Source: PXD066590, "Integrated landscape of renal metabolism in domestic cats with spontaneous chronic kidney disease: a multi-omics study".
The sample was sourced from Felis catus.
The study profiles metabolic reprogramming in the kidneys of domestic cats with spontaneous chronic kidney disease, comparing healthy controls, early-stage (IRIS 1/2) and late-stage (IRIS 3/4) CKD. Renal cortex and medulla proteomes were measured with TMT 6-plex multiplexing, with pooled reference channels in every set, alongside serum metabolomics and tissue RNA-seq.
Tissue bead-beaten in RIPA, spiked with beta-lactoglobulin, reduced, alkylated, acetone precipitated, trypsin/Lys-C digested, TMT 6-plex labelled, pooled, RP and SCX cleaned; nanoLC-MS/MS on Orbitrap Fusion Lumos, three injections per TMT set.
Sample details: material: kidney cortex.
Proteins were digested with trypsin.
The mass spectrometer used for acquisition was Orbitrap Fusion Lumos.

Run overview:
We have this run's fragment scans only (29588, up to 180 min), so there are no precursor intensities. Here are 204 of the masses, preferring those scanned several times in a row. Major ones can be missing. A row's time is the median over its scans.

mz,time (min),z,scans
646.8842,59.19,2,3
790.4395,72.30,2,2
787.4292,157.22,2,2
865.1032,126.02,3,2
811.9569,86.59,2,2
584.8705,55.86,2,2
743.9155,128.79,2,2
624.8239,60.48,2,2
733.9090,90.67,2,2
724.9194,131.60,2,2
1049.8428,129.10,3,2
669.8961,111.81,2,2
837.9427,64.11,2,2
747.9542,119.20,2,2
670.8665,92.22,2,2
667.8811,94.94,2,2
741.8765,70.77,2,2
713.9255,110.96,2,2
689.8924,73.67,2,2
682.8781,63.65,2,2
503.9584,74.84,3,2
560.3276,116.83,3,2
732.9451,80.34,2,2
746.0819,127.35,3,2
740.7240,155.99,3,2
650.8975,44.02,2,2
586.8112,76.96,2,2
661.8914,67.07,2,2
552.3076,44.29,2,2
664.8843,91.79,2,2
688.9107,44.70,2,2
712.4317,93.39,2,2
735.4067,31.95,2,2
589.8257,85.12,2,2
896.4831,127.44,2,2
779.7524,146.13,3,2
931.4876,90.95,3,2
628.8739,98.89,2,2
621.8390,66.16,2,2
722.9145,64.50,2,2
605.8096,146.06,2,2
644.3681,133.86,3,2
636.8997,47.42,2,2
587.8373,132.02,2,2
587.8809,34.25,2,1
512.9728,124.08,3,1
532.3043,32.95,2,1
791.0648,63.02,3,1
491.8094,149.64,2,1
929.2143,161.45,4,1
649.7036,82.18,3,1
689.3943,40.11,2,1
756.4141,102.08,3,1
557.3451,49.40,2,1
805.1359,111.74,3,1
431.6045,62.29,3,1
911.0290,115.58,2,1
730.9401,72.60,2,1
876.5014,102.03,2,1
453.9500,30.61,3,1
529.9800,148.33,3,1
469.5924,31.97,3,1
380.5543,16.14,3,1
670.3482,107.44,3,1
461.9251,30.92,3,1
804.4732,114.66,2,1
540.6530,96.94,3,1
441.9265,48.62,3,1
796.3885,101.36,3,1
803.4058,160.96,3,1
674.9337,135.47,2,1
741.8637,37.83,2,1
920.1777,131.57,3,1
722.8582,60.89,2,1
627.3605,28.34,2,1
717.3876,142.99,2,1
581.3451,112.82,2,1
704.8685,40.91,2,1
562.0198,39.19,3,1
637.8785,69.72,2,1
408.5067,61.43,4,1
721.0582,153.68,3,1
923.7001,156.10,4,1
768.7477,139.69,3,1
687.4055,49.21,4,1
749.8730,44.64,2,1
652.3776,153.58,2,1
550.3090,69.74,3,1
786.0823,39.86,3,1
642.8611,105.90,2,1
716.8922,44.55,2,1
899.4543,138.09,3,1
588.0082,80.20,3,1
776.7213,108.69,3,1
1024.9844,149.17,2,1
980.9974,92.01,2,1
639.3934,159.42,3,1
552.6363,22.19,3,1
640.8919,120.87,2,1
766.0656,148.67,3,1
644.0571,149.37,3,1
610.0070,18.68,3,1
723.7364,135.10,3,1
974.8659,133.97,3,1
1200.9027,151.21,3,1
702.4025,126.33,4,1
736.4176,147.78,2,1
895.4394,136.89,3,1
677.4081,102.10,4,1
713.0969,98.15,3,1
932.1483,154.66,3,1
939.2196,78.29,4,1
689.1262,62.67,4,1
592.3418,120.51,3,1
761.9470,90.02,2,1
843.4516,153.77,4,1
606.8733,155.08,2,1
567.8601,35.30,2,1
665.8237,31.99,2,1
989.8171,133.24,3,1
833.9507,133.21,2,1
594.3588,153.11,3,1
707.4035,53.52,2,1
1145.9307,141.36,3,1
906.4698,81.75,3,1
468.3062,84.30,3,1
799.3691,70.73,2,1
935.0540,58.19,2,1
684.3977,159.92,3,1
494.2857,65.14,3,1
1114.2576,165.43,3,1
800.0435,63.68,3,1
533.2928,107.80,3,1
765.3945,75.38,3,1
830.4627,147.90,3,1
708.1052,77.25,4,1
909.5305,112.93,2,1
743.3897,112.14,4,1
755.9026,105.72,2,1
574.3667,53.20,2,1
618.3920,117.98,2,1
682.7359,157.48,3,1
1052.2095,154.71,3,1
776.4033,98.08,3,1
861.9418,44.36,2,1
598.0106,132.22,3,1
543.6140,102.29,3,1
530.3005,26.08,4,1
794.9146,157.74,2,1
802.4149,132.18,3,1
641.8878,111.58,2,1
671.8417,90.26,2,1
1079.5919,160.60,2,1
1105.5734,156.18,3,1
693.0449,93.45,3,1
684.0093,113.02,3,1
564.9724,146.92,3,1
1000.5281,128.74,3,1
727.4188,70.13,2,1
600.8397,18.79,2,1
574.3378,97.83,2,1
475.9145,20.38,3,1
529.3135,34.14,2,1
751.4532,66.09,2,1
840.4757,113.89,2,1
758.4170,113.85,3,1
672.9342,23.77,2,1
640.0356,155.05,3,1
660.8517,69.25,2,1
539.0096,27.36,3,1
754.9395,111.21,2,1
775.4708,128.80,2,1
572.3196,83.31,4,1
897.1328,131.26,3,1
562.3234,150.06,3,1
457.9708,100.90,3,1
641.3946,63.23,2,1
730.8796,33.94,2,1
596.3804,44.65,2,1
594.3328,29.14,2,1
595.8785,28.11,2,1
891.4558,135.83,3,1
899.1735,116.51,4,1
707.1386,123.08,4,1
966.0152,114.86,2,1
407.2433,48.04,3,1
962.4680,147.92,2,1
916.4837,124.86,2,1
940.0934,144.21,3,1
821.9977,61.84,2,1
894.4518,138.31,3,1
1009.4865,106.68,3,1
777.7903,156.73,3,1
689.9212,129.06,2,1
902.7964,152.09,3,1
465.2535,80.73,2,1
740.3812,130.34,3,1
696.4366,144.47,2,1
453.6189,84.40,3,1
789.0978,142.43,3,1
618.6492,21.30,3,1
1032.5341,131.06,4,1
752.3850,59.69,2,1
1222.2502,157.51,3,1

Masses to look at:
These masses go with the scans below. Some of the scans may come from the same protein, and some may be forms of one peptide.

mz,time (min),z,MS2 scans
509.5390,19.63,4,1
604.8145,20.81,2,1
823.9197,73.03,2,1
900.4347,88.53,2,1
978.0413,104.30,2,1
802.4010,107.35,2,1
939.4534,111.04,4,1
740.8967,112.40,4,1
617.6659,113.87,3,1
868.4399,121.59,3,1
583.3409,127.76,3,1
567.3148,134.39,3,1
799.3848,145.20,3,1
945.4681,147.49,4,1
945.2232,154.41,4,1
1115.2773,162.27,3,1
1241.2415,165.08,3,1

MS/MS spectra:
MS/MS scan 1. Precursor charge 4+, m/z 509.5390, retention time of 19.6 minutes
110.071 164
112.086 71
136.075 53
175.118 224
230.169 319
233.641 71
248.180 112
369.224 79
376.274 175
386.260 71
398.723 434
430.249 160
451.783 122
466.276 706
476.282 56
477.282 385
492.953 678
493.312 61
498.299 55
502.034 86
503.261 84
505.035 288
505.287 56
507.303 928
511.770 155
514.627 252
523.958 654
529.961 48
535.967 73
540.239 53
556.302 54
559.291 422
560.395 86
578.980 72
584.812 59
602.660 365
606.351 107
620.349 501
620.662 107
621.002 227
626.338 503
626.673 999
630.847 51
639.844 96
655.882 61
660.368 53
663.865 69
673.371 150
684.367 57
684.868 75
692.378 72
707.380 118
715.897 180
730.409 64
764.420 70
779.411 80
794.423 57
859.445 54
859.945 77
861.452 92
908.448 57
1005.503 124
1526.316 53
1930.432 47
Assignments: {"y1": 175.118, "y3": 369.224, "y4": 466.276, "y4^2+": 233.641, "y7^2+": 398.723, "y9^2+": 511.770, "y11^3+": 492.953, "y12^3+": 535.967, "y13^3+": 578.980, "b2": 430.249, "b3": 559.291, "b5^2+": 507.303, "b7^2+": 620.349, "b8^2+": 663.865, "b9^2+": 707.380, "b10^3+": 523.958, "b11^3+": 556.302, "y6-NH3": 692.378, "y7-NH3": 779.411, "y8-NH3": 908.448, "y9-NH3": 1005.503, "y9-NH3^2+": 503.261, "y11-NH3^2+": 730.409, "b5-H2O^2+": 498.299, "parent-H2O^4+": 505.035, "imm. R-NH3": 112.086, "whole tag": 230.169, "parent-H2O^4+ 13C": 505.287}
Proposed sequence: (tmt)-AEEPK(tmt)PESSRPPPR - confident
From: Ubiquinone biosynthesis protein (COQ9, A0ABI7VW95)

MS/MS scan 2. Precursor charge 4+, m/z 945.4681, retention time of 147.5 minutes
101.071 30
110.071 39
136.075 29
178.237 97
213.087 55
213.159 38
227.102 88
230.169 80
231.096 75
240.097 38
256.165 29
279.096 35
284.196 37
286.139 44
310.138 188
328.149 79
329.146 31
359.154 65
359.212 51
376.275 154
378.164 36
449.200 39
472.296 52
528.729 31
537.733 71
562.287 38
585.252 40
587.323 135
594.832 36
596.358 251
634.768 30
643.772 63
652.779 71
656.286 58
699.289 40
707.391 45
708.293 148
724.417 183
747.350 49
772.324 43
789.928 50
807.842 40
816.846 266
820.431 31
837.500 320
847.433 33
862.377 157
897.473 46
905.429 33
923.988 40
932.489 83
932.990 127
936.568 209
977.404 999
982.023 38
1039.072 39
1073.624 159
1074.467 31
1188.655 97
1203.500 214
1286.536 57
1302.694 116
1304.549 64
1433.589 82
Assignments: {"y1": 376.275, "y3": 596.358, "y4": 724.417, "y5": 837.500, "y6": 936.568, "y7": 1073.624, "y8": 1188.655, "y8^2+": 594.832, "y9": 1302.694, "y11^2+": 789.928, "y12^2+": 847.433, "y14^2+": 932.489, "y15^2+": 982.023, "b1": 359.212, "b2": 472.296, "b3": 587.323, "b4": 747.350, "b5": 862.377, "b6": 977.404, "b7": 1074.467, "b8": 1203.500, "b9": 1304.549, "b10": 1433.589, "y4-NH3": 707.391, "b9-H2O": 1286.536, "DP internal": 213.087, "LV internal": 213.159, "PE internal": 227.102, "ET internal": 231.096, "AAL internal": 256.165, "DY internal": 279.096, "ALV internal": 284.196, "AVD internal": 286.139, "PET-H2O internal": 310.138, "PET internal": 328.149, "EQA internal": 329.146, "TEQ internal": 359.154, "VDY internal": 378.164, "AVDY internal": 449.200, "PETEQ internal": 585.252, "PETEQA internal": 656.286, "imm. Q": 101.071, "imm. H": 110.071, "imm. Y": 136.075, "whole tag": 230.169, "y14^2+ 13C": 932.990}
Proposed sequence: (tmt)-ELDC(cam)DDPETEQAALVAVDYINN(deam)HVLQGYK(tmt) - confident
From: Alpha-2-HS-glycoprotein (AHSG, A0ABI7YYG7)

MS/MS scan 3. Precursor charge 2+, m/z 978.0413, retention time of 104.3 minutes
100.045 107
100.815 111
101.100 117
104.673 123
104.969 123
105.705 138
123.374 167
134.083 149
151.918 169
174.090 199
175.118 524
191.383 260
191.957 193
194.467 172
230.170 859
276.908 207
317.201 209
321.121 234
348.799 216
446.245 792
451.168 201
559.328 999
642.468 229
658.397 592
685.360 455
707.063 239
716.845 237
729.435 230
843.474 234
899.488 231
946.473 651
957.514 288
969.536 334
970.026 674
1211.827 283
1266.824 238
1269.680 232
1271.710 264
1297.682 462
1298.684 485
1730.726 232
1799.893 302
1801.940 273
Assignments: {"y1": 175.118, "y6": 685.360, "y8": 899.488, "y12": 1297.682, "b1": 317.201, "b2": 446.245, "b3": 559.328, "b4": 658.397, "b5": 729.435, "b6": 843.474, "b7": 957.514, "parent-NH3^2+": 969.536, "whole tag": 230.170, "y12 13C": 1298.684}
Proposed sequence: (tmt)-SELVANNVTLPVGEQR - confident
From: Thymopoietin (TMPO, A0ABI7Z6B9)

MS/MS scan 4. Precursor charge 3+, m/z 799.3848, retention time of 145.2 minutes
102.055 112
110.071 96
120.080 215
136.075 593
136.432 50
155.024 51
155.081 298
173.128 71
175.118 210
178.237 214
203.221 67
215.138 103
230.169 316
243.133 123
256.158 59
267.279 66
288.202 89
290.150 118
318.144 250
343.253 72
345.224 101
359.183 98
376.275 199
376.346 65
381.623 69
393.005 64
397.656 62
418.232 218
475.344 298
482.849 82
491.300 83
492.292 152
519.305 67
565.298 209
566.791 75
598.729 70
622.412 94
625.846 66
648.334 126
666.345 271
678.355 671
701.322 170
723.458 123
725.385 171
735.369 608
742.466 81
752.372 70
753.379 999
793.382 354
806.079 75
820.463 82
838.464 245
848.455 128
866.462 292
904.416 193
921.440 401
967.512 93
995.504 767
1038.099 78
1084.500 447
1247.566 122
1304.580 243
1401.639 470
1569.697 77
Assignments: {"y1": 175.118, "y2": 288.202, "y3": 345.224, "y4": 492.292, "y6": 678.355, "y7": 793.382, "y8": 921.440, "y9": 1084.500, "y10": 1247.566, "y11": 1304.580, "y12": 1401.639, "y12^2+": 701.322, "b2": 418.232, "b3": 565.298, "b4": 666.345, "b5": 753.379, "b6": 866.462, "b7": 995.504, "y8-NH3": 904.416, "b4-H2O": 648.334, "b5-H2O": 735.369, "b6-H2O": 848.455, "a5": 725.385, "a6": 838.464, "a7": 967.512, "PG internal": 155.081, "IE-CO internal": 215.138, "IE internal": 243.133, "PGY internal": 318.144, "imm. E": 102.055, "imm. F": 120.080, "imm. Y": 136.075, "whole tag": 230.169}
Proposed sequence: (tmt)-GMFTSIEPGYYQDGEFGIR - confident
From: X-prolyl aminopeptidase 2 (XPNPEP2, A0ABI7W527)

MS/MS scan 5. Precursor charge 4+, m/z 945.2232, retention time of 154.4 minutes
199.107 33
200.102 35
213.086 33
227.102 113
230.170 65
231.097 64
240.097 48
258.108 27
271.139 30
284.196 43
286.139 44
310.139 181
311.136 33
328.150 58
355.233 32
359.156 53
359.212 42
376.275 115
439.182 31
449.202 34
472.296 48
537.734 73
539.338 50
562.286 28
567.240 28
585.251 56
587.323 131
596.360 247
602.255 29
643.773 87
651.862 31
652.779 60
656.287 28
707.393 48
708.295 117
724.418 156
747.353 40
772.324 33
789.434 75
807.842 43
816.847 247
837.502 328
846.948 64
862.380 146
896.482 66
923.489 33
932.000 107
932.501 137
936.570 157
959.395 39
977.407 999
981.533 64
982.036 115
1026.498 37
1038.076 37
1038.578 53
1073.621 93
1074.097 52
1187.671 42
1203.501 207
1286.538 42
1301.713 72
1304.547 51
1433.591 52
Against scan 2, the neutral mass is about 0.98 Da lighter. The peaks in common include that scan's b9, b10, y1, y3, y4, y5, y6 and y7. Shifted by that mass, divided by the ion's charge: scan 2's y8 to 1187.671, y9 to 1301.713, y11^2+ to 789.434, y12^2+ to 846.948, y14^2+ to 932.000.
Assignments: {"y1": 376.275, "y2": 539.338, "y3": 596.360, "y4": 724.418, "y5": 837.502, "y6": 936.570, "y7": 1073.621, "y8": 1187.671, "y9": 1301.713, "y11^2+": 789.434, "y12^2+": 846.948, "y13^2+": 896.482, "y14^2+": 932.000, "y15^2+": 981.533, "y16^2+": 1038.076, "b1": 359.212, "b2": 472.296, "b3": 587.323, "b4": 747.353, "b5": 862.380, "b6": 977.407, "b8": 1203.501, "b9": 1304.547, "b10": 1433.591, "y4-NH3": 707.393, "y14-NH3^2+": 923.489, "b6-H2O": 959.395, "b9-H2O": 1286.538, "PE-CO internal": 199.107, "QA internal": 200.102, "DP internal": 213.086, "PE internal": 227.102, "ET internal": 231.097, "EQ-H2O internal": 240.097, "EQ internal": 258.108, "QAA internal": 271.139, "ALV internal": 284.196, "AVD internal": 286.139, "PET-H2O internal": 310.139, "PET internal": 328.150, "AALV internal": 355.233, "TEQ internal": 359.156, "AVDY internal": 449.202, "PETEQ internal": 585.251, "PETEQA internal": 656.287, "whole tag": 230.170, "y14^2+ 13C": 932.501, "y15^2+ 13C": 982.036, "y16^2+ 13C": 1038.578}
Proposed sequence: (tmt)-ELDC(cam)DDPETEQAALVAVDYINNHVLQGYK(tmt) - confident
From: Alpha-2-HS-glycoprotein (AHSG, A0ABI7YYG7)

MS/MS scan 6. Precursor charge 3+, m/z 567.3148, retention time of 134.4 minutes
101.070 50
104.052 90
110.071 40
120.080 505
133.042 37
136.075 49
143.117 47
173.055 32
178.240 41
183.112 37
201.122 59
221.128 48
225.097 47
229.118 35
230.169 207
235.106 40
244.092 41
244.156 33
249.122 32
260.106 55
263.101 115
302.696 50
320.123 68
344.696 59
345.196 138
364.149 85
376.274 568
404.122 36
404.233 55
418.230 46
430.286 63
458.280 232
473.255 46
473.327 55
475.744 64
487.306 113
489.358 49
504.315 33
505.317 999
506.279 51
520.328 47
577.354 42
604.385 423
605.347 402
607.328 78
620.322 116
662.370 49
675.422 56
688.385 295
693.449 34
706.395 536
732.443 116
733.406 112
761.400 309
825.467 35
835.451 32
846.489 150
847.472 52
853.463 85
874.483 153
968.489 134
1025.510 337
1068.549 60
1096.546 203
Assignments: {"y1": 376.274, "y2": 505.317, "y3": 604.385, "y3^2+": 302.696, "y4": 675.422, "y5": 732.443, "y6": 847.472, "b1": 345.196, "b2": 458.280, "b3": 605.347, "b4": 706.395, "b5": 853.463, "b6": 968.489, "b7": 1025.510, "b8": 1096.546, "y2-H2O": 487.306, "y2-H2O^2+": 244.156, "b4-H2O": 688.385, "b5-H2O": 835.451, "a2": 430.286, "a3": 577.354, "a5": 825.467, "a8": 1068.549, "DG internal": 173.055, "VE-CO internal": 201.122, "FT-CO internal": 221.128, "VE internal": 229.118, "FD-CO internal": 235.106, "DGA internal": 244.092, "FT internal": 249.122, "FD internal": 263.101, "FDG internal": 320.123, "TFD internal": 364.149, "imm. F": 120.080, "whole tag": 230.169}
Proposed sequence: (tmt)-DIFTFDGAVEK(tmt) - confident
From: Leukocyte surface antigen CD47 (CD47, A0ABI7XAG4)

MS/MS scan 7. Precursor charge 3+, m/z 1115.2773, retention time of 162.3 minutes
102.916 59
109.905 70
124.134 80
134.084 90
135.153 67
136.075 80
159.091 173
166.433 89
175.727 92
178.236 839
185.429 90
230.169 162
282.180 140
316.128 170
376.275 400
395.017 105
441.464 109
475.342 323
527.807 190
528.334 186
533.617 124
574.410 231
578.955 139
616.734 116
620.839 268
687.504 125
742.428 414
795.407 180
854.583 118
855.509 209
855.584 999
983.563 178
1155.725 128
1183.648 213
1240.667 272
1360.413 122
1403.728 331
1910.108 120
Assignments: {"y1": 376.275, "y2": 475.342, "y3": 574.410, "y6": 855.584, "y9": 1155.725, "b3": 528.334, "b5": 742.428, "b6": 855.509, "b7": 983.563, "b9": 1183.648, "b10": 1240.667, "b11": 1403.728, "PAI internal": 282.180, "WE internal": 316.128, "imm. Y": 136.075, "imm. W": 159.091, "whole tag": 230.169}
Proposed sequence: (tmt)-AQVVDLQAEGYWEELLDTAQPAIVVK(tmt) - confident
From: F-box protein 2 (FBXO2, A0ABI8ALC5)

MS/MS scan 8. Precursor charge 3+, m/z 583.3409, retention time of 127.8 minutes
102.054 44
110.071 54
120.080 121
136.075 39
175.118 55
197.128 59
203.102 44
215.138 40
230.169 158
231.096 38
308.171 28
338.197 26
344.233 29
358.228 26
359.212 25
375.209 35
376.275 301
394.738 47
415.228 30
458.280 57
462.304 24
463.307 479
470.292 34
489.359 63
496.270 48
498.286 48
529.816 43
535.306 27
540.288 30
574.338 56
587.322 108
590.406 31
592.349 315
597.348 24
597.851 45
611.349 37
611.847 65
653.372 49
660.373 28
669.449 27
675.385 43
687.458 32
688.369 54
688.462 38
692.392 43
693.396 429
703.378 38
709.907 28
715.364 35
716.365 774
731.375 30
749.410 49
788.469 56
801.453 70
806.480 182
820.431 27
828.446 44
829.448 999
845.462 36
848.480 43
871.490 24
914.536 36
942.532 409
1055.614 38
Assignments: {"y1": 376.275, "y2": 463.307, "y3": 592.349, "y4": 693.396, "y5": 806.480, "b1": 359.212, "b2": 458.280, "b3": 587.322, "b4": 716.365, "b5": 829.448, "b6": 942.532, "b7": 1055.614, "y3-H2O": 574.338, "y4-H2O": 675.385, "y4-H2O^2+": 338.197, "y5-H2O": 788.469, "y5-H2O^2+": 394.738, "a4": 688.369, "a5": 801.453, "a6": 914.536, "LT-H2O internal": 197.128, "TE-CO internal": 203.102, "LT internal": 215.138, "TE internal": 231.096, "imm. E": 102.054, "whole tag": 230.169}
Proposed sequence: (tmt)-EVEELILTESK(tmt) - confident
From: Apoptosis inhibitor 5 (API5, A0ABI7ZNT8)

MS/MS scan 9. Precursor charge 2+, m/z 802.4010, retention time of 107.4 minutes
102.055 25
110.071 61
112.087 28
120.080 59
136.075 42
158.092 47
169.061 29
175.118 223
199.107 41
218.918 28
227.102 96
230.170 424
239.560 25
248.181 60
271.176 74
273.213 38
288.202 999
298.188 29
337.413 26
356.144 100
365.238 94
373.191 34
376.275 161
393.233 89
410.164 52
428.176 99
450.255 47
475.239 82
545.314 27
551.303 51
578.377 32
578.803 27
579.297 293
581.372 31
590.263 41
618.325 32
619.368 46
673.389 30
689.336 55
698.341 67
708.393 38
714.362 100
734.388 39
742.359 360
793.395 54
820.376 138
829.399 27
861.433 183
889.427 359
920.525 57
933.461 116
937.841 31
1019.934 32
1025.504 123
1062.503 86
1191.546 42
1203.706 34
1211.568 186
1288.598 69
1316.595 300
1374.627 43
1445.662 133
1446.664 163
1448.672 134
Assignments: {"y1": 175.118, "y2": 288.202, "y6": 618.325, "y9": 1025.504, "y11": 1211.568, "b1": 393.233, "b2": 450.255, "b3": 579.297, "b4": 742.359, "b5": 889.427, "b10": 1316.595, "y1-NH3": 158.092, "y2-NH3": 271.176, "y7-NH3": 698.341, "a1": 365.238, "a3": 551.303, "a4": 714.362, "a5": 861.433, "a10": 1288.598, "parent-H2O^2+": 793.395, "PGTGD internal": 428.176, "imm. E": 102.055, "imm. R-NH3": 112.087, "imm. F": 120.080, "imm. Y": 136.075, "whole tag": 230.170}
Proposed sequence: (tmt)-YGEYFPGTGDLR - confident
From: Histone deacetylase 2 (HDAC2, A0ABI7X931)

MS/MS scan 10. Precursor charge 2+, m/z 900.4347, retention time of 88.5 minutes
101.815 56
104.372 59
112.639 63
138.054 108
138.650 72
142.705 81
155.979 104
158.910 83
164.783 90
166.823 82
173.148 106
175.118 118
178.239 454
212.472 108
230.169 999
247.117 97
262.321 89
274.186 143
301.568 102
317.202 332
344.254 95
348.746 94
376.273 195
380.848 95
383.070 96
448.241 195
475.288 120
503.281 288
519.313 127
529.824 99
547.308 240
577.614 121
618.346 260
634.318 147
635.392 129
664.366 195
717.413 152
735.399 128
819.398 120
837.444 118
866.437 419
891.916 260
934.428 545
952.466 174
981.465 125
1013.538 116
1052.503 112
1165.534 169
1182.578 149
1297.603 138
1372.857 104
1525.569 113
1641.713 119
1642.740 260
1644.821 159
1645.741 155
Assignments: {"y1": 376.273, "y3": 664.366, "y4": 735.399, "y5": 866.437, "y6": 981.465, "y7": 1052.503, "y9": 1297.603, "b1": 317.202, "b2": 503.281, "b3": 634.318, "b5": 819.398, "b6": 934.428, "a2": 475.288, "parent-NH3^2+": 891.916, "whole tag": 230.169}
Proposed sequence: (tmt)-SWMNADMAC(cam)QK(tmt) - confident
From: C-type lectin domain-containing protein (LOC101081885, A0ABI7VYN0)

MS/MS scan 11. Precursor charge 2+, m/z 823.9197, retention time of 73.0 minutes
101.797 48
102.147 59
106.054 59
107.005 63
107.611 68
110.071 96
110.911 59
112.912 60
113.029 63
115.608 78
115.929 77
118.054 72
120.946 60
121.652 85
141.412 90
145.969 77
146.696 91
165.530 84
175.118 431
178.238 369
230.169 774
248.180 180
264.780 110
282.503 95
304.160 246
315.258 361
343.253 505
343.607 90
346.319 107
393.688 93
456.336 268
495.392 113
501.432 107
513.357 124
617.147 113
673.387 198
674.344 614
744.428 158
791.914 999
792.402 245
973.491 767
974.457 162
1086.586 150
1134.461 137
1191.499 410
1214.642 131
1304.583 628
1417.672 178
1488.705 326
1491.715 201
Assignments: {"y1": 175.118, "y2": 304.160, "y5": 674.344, "y9": 974.457, "y11": 1191.499, "y12": 1304.583, "b1": 343.253, "b2": 456.336, "b3": 513.357, "b4": 673.387, "b5": 744.428, "b8": 973.491, "b9": 1086.586, "b10": 1214.642, "a1": 315.258, "whole tag": 230.169}
Proposed sequence: (tmt)-LLGC(cam)AGGDLQEER - confident
From: Acyl-CoA synthetase family member 3 (ACSF3, A0ABI7WN92)

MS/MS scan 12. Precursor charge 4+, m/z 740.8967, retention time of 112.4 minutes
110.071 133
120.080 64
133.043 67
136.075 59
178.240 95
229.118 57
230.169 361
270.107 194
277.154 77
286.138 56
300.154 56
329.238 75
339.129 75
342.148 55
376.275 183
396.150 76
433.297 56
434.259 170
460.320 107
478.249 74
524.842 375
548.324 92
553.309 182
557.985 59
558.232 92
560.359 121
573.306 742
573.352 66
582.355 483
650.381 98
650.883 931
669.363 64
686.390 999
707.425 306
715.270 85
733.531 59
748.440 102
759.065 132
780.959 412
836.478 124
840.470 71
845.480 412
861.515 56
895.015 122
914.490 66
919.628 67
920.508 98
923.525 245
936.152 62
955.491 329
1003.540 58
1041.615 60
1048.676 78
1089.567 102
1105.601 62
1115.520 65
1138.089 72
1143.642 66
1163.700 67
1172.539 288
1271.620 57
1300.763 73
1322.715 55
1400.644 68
Assignments: {"y1": 376.275, "y2": 733.531, "y4": 919.628, "y4^2+": 460.320, "y5": 1048.676, "y5^2+": 524.842, "y6": 1163.700, "y6^2+": 582.355, "y7": 1300.763, "y7^2+": 650.883, "y7^3+": 434.259, "y8^2+": 707.425, "y9^2+": 780.959, "y10^2+": 845.480, "y11^2+": 895.015, "y12^2+": 923.525, "y13^2+": 1003.540, "y13^3+": 669.363, "y15^2+": 1089.567, "y16^2+": 1138.089, "y16^3+": 759.065, "b1": 329.238, "b3": 573.306, "b4": 686.390, "b6": 840.470, "b7": 955.491, "b8": 1115.520, "b9": 1172.539, "b10": 1271.620, "b11": 1400.644, "y6-H2O^2+": 573.352, "y10-H2O^2+": 836.478, "DL internal": 229.118, "PGD internal": 270.107, "GVE internal": 286.138, "imm. H": 110.071, "imm. F": 120.080, "imm. C(cam)": 133.043, "whole tag": 230.169}
Proposed sequence: (tmt)-VEDLPGDC(cam)GVEFIHDESVK(tmt)K(tmt) - confident
From: F-box protein 2 (FBXO2, A0ABI8ALC5)

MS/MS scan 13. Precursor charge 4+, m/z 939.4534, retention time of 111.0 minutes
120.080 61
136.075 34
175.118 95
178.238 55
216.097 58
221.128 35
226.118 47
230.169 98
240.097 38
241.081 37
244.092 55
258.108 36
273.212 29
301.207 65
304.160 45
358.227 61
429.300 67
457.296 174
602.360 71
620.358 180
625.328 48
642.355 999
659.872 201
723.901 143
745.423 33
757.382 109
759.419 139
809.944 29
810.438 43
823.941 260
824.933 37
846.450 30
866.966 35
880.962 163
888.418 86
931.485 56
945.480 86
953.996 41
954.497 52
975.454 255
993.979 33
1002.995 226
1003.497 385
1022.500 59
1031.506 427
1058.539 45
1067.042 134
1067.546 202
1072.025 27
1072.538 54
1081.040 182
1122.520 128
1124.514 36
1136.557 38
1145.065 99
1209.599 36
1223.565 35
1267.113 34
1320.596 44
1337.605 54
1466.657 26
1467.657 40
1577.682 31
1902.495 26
Assignments: {"y1": 175.118, "y2": 304.160, "y5": 642.355, "y6": 757.382, "y7": 888.418, "y8": 975.454, "y9": 1122.520, "y10": 1223.565, "y11": 1337.605, "y12": 1466.657, "b1": 301.207, "b2": 358.227, "b3": 457.296, "b4": 620.358, "b6": 846.450, "b7^2+": 602.360, "b8^2+": 659.872, "b9^2+": 723.901, "b10^2+": 759.419, "b11^2+": 823.941, "b12^2+": 880.962, "b13^2+": 945.480, "b14^2+": 1002.995, "b15^2+": 1031.506, "b16^2+": 1081.040, "b17^2+": 1145.065, "b18^2+": 1209.599, "y5-NH3": 625.328, "y11-NH3": 1320.596, "y13-NH3": 1577.682, "b15-H2O^2+": 1022.500, "b17-NH3^2+": 1136.557, "a1": 273.212, "a3": 429.300, "NT internal": 216.097, "PQ internal": 226.118, "QE-H2O internal": 240.097, "DQ internal": 244.092, "QE internal": 258.108, "imm. F": 120.080, "imm. Y": 136.075, "whole tag": 230.169, "b14^2+ 13C": 1003.497, "y12 13C": 1467.657}
Proposed sequence: (tmt)-AGVYPEK(tmt)DQAENEDGVQENTFSMDPQLER - confident
From: dynamin GTPase (DNM2, A0ABI8ALH0)

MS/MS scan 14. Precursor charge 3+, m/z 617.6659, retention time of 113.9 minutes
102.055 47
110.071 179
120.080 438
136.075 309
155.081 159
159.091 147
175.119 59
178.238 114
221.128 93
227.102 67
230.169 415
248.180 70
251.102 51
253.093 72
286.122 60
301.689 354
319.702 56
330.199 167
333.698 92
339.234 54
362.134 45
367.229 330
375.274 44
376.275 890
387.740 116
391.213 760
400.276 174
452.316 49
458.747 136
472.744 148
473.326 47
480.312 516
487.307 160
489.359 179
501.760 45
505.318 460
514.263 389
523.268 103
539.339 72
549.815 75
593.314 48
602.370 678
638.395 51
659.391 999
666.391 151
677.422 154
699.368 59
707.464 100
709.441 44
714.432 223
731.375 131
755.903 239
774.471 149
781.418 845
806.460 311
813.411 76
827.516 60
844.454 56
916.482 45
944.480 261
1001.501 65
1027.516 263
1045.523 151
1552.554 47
Assignments: {"y1": 376.275, "y2": 505.318, "y3": 602.370, "y3^2+": 301.689, "y4": 659.391, "y4^2+": 330.199, "y5": 806.460, "b1": 367.229, "b2": 480.312, "b3": 666.391, "b3^2+": 333.698, "b4": 781.418, "b4^2+": 391.213, "b5": 944.480, "b5^2+": 472.744, "b6": 1045.523, "b6^2+": 523.268, "y2-H2O": 487.307, "b6-H2O": 1027.516, "b6-H2O^2+": 514.263, "a1": 339.234, "a2": 452.316, "a3": 638.395, "a5": 916.482, "GP internal": 155.081, "PE internal": 227.102, "imm. E": 102.055, "imm. H": 110.071, "imm. F": 120.080, "imm. Y": 136.075, "imm. W": 159.091, "whole tag": 230.169}
Proposed sequence: (tmt)-HLWDYTFGPEK(tmt) - confident
From: Actin-related protein 2 (CORO2B, A0ABI7XAD3)
Likely interfering peptide: (tmt)-SLVANLAAANC(cam)YK(tmt)/3 at m/z 618.35, with y2 539.339, y3 699.368, b5 714.432, y4 813.411, b6 827.516

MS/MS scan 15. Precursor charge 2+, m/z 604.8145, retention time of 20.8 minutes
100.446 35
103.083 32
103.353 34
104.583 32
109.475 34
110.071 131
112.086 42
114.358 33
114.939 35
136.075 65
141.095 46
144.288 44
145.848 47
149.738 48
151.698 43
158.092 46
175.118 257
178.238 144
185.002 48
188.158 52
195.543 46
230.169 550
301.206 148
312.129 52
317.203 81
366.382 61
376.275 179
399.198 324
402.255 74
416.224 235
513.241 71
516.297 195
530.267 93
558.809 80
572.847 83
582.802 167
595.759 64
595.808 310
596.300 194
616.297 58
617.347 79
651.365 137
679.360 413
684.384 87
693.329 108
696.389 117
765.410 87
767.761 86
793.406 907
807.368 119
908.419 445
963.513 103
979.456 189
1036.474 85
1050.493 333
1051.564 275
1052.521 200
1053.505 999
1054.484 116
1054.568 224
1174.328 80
Assignments: {"y1": 175.118, "y4": 416.224, "y5": 530.267, "y6": 693.329, "y7": 807.368, "y8": 908.419, "b1": 301.206, "b2": 402.255, "b3": 516.297, "b4": 679.360, "b5": 793.406, "y1-NH3": 158.092, "y4-NH3": 399.198, "y5-NH3": 513.241, "a4": 651.365, "a5": 765.410, "parent-H2O^2+": 595.808, "parent-NH3^2+": 596.300, "imm. R-NH3": 112.086, "imm. Y": 136.075, "whole tag": 230.169}
Proposed sequence: (tmt)-ATNYNPGSR - confident
From: lysozyme (A9NJ73)

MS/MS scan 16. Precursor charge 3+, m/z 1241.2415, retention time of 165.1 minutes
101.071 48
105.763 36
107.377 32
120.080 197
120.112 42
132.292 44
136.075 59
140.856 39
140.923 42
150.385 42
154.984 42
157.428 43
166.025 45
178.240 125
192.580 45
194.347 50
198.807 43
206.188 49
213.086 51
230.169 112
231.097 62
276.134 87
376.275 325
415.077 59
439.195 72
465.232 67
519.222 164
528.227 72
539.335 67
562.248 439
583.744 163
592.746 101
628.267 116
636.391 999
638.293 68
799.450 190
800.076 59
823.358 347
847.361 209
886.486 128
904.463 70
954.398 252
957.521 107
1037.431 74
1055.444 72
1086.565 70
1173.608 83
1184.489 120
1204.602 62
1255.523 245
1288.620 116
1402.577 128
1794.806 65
Assignments: {"y1": 376.275, "y2": 539.335, "y3": 636.391, "y4": 799.450, "y5": 886.486, "y6": 957.521, "y7": 1086.565, "y9": 1288.620, "b3": 562.248, "b6": 823.358, "b7": 954.398, "b8": 1055.444, "b9": 1184.489, "b10": 1255.523, "b8-H2O": 1037.431, "TE-H2O internal": 213.086, "TE internal": 231.097, "FQ internal": 276.134, "FQY internal": 439.195, "imm. Q": 101.071, "imm. F": 120.080, "imm. Y": 136.075, "whole tag": 230.169}
Proposed sequence: (tmt)-GC(cam)N(deam)GGFMTEAFQYIIDNNGIDSEASYPYK(tmt) as its M+1 isotope - fairly confident
From: Cathepsin S (CTSS, A0ABI7ZW52)

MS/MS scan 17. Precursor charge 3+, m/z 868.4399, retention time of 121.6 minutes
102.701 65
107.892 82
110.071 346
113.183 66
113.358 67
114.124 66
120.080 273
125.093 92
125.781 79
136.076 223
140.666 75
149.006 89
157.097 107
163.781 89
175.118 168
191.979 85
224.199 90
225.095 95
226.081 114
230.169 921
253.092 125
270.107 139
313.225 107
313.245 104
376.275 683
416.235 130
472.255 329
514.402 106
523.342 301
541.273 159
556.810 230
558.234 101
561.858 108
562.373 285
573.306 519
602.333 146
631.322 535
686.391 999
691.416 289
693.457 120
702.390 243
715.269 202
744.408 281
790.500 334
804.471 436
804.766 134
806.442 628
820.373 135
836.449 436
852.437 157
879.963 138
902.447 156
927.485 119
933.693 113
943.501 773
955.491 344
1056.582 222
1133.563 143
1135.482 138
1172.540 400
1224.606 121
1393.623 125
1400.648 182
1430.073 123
Compared with scan 12, the neutral mass is about 357.26 Da lighter. Shared peaks include scan 12's b3, b4, b7, b9, b11 and y1. Shifted by that mass, divided by the ion's charge: that scan's y4 to 562.373 (y3 here), y5 to 691.416 (y4 here), y6 to 806.442 (y5 here), y7 to 943.501 (y6 here), y7^2+ to 472.255 (y6^2+ here).
Assignments: {"y1": 376.275, "y3": 562.373, "y4": 691.416, "y5": 806.442, "y6": 943.501, "y6^2+": 472.255, "y7": 1056.582, "y8^2+": 602.333, "b3": 573.306, "b4": 686.391, "b7": 955.491, "b9": 1172.540, "b11": 1400.648, "GV internal": 157.097, "HD internal": 253.092, "PGD internal": 270.107, "imm. H": 110.071, "imm. F": 120.080, "whole tag": 230.169}
Proposed sequence: (tmt)-VEDLPGDC(cam)GVEFIHDESVK(tmt) - confident
From: F-box protein 2 (FBXO2, A0ABI8ALC5)

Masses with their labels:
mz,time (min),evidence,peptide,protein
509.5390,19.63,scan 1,(tmt)-AEEPK(tmt)PESSRPPPR,COQ9
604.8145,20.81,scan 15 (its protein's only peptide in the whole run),(tmt)-ATNYNPGSR,lysozyme (A9NJ73) (rests on one peptide)
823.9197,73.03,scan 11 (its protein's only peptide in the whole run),(tmt)-LLGC(cam)AGGDLQEER,ACSF3 (rests on one peptide)
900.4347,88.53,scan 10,(tmt)-SWMNADMAC(cam)QK(tmt),C-type lectin domain-containing protein (A0ABI7VYN0)
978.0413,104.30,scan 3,(tmt)-SELVANNVTLPVGEQR,TMPO
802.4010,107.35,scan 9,(tmt)-YGEYFPGTGDLR,HDAC2
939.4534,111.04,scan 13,(tmt)-AGVYPEK(tmt)DQAENEDGVQENTFSMDPQLER,DNM2
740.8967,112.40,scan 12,(tmt)-VEDLPGDC(cam)GVEFIHDESVK(tmt)K(tmt),FBXO2
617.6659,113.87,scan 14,(tmt)-HLWDYTFGPEK(tmt),CORO2B
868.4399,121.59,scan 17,(tmt)-VEDLPGDC(cam)GVEFIHDESVK(tmt),FBXO2
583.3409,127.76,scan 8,(tmt)-EVEELILTESK(tmt),API5
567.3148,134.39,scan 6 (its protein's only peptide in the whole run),(tmt)-DIFTFDGAVEK(tmt),CD47 (rests on one peptide)
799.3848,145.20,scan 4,(tmt)-GMFTSIEPGYYQDGEFGIR,XPNPEP2
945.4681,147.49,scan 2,(tmt)-ELDC(cam)DDPETEQAALVAVDYINN(deam)HVLQGYK(tmt),AHSG
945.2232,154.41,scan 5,(tmt)-ELDC(cam)DDPETEQAALVAVDYINNHVLQGYK(tmt),AHSG
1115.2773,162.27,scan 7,(tmt)-AQVVDLQAEGYWEELLDTAQPAIVVK(tmt),FBXO2
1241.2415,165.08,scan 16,(tmt)-GC(cam)N(deam)GGFMTEAFQYIIDNNGIDSEASYPYK(tmt) as its M+1 isotope,CTSS

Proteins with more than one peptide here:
- Scans 7, 12 and 17: 3 peptides of F-box protein 2 (FBXO2, A0ABI8ALC5). These scans cover residues 189-208 and 220-245 of its 336 residues.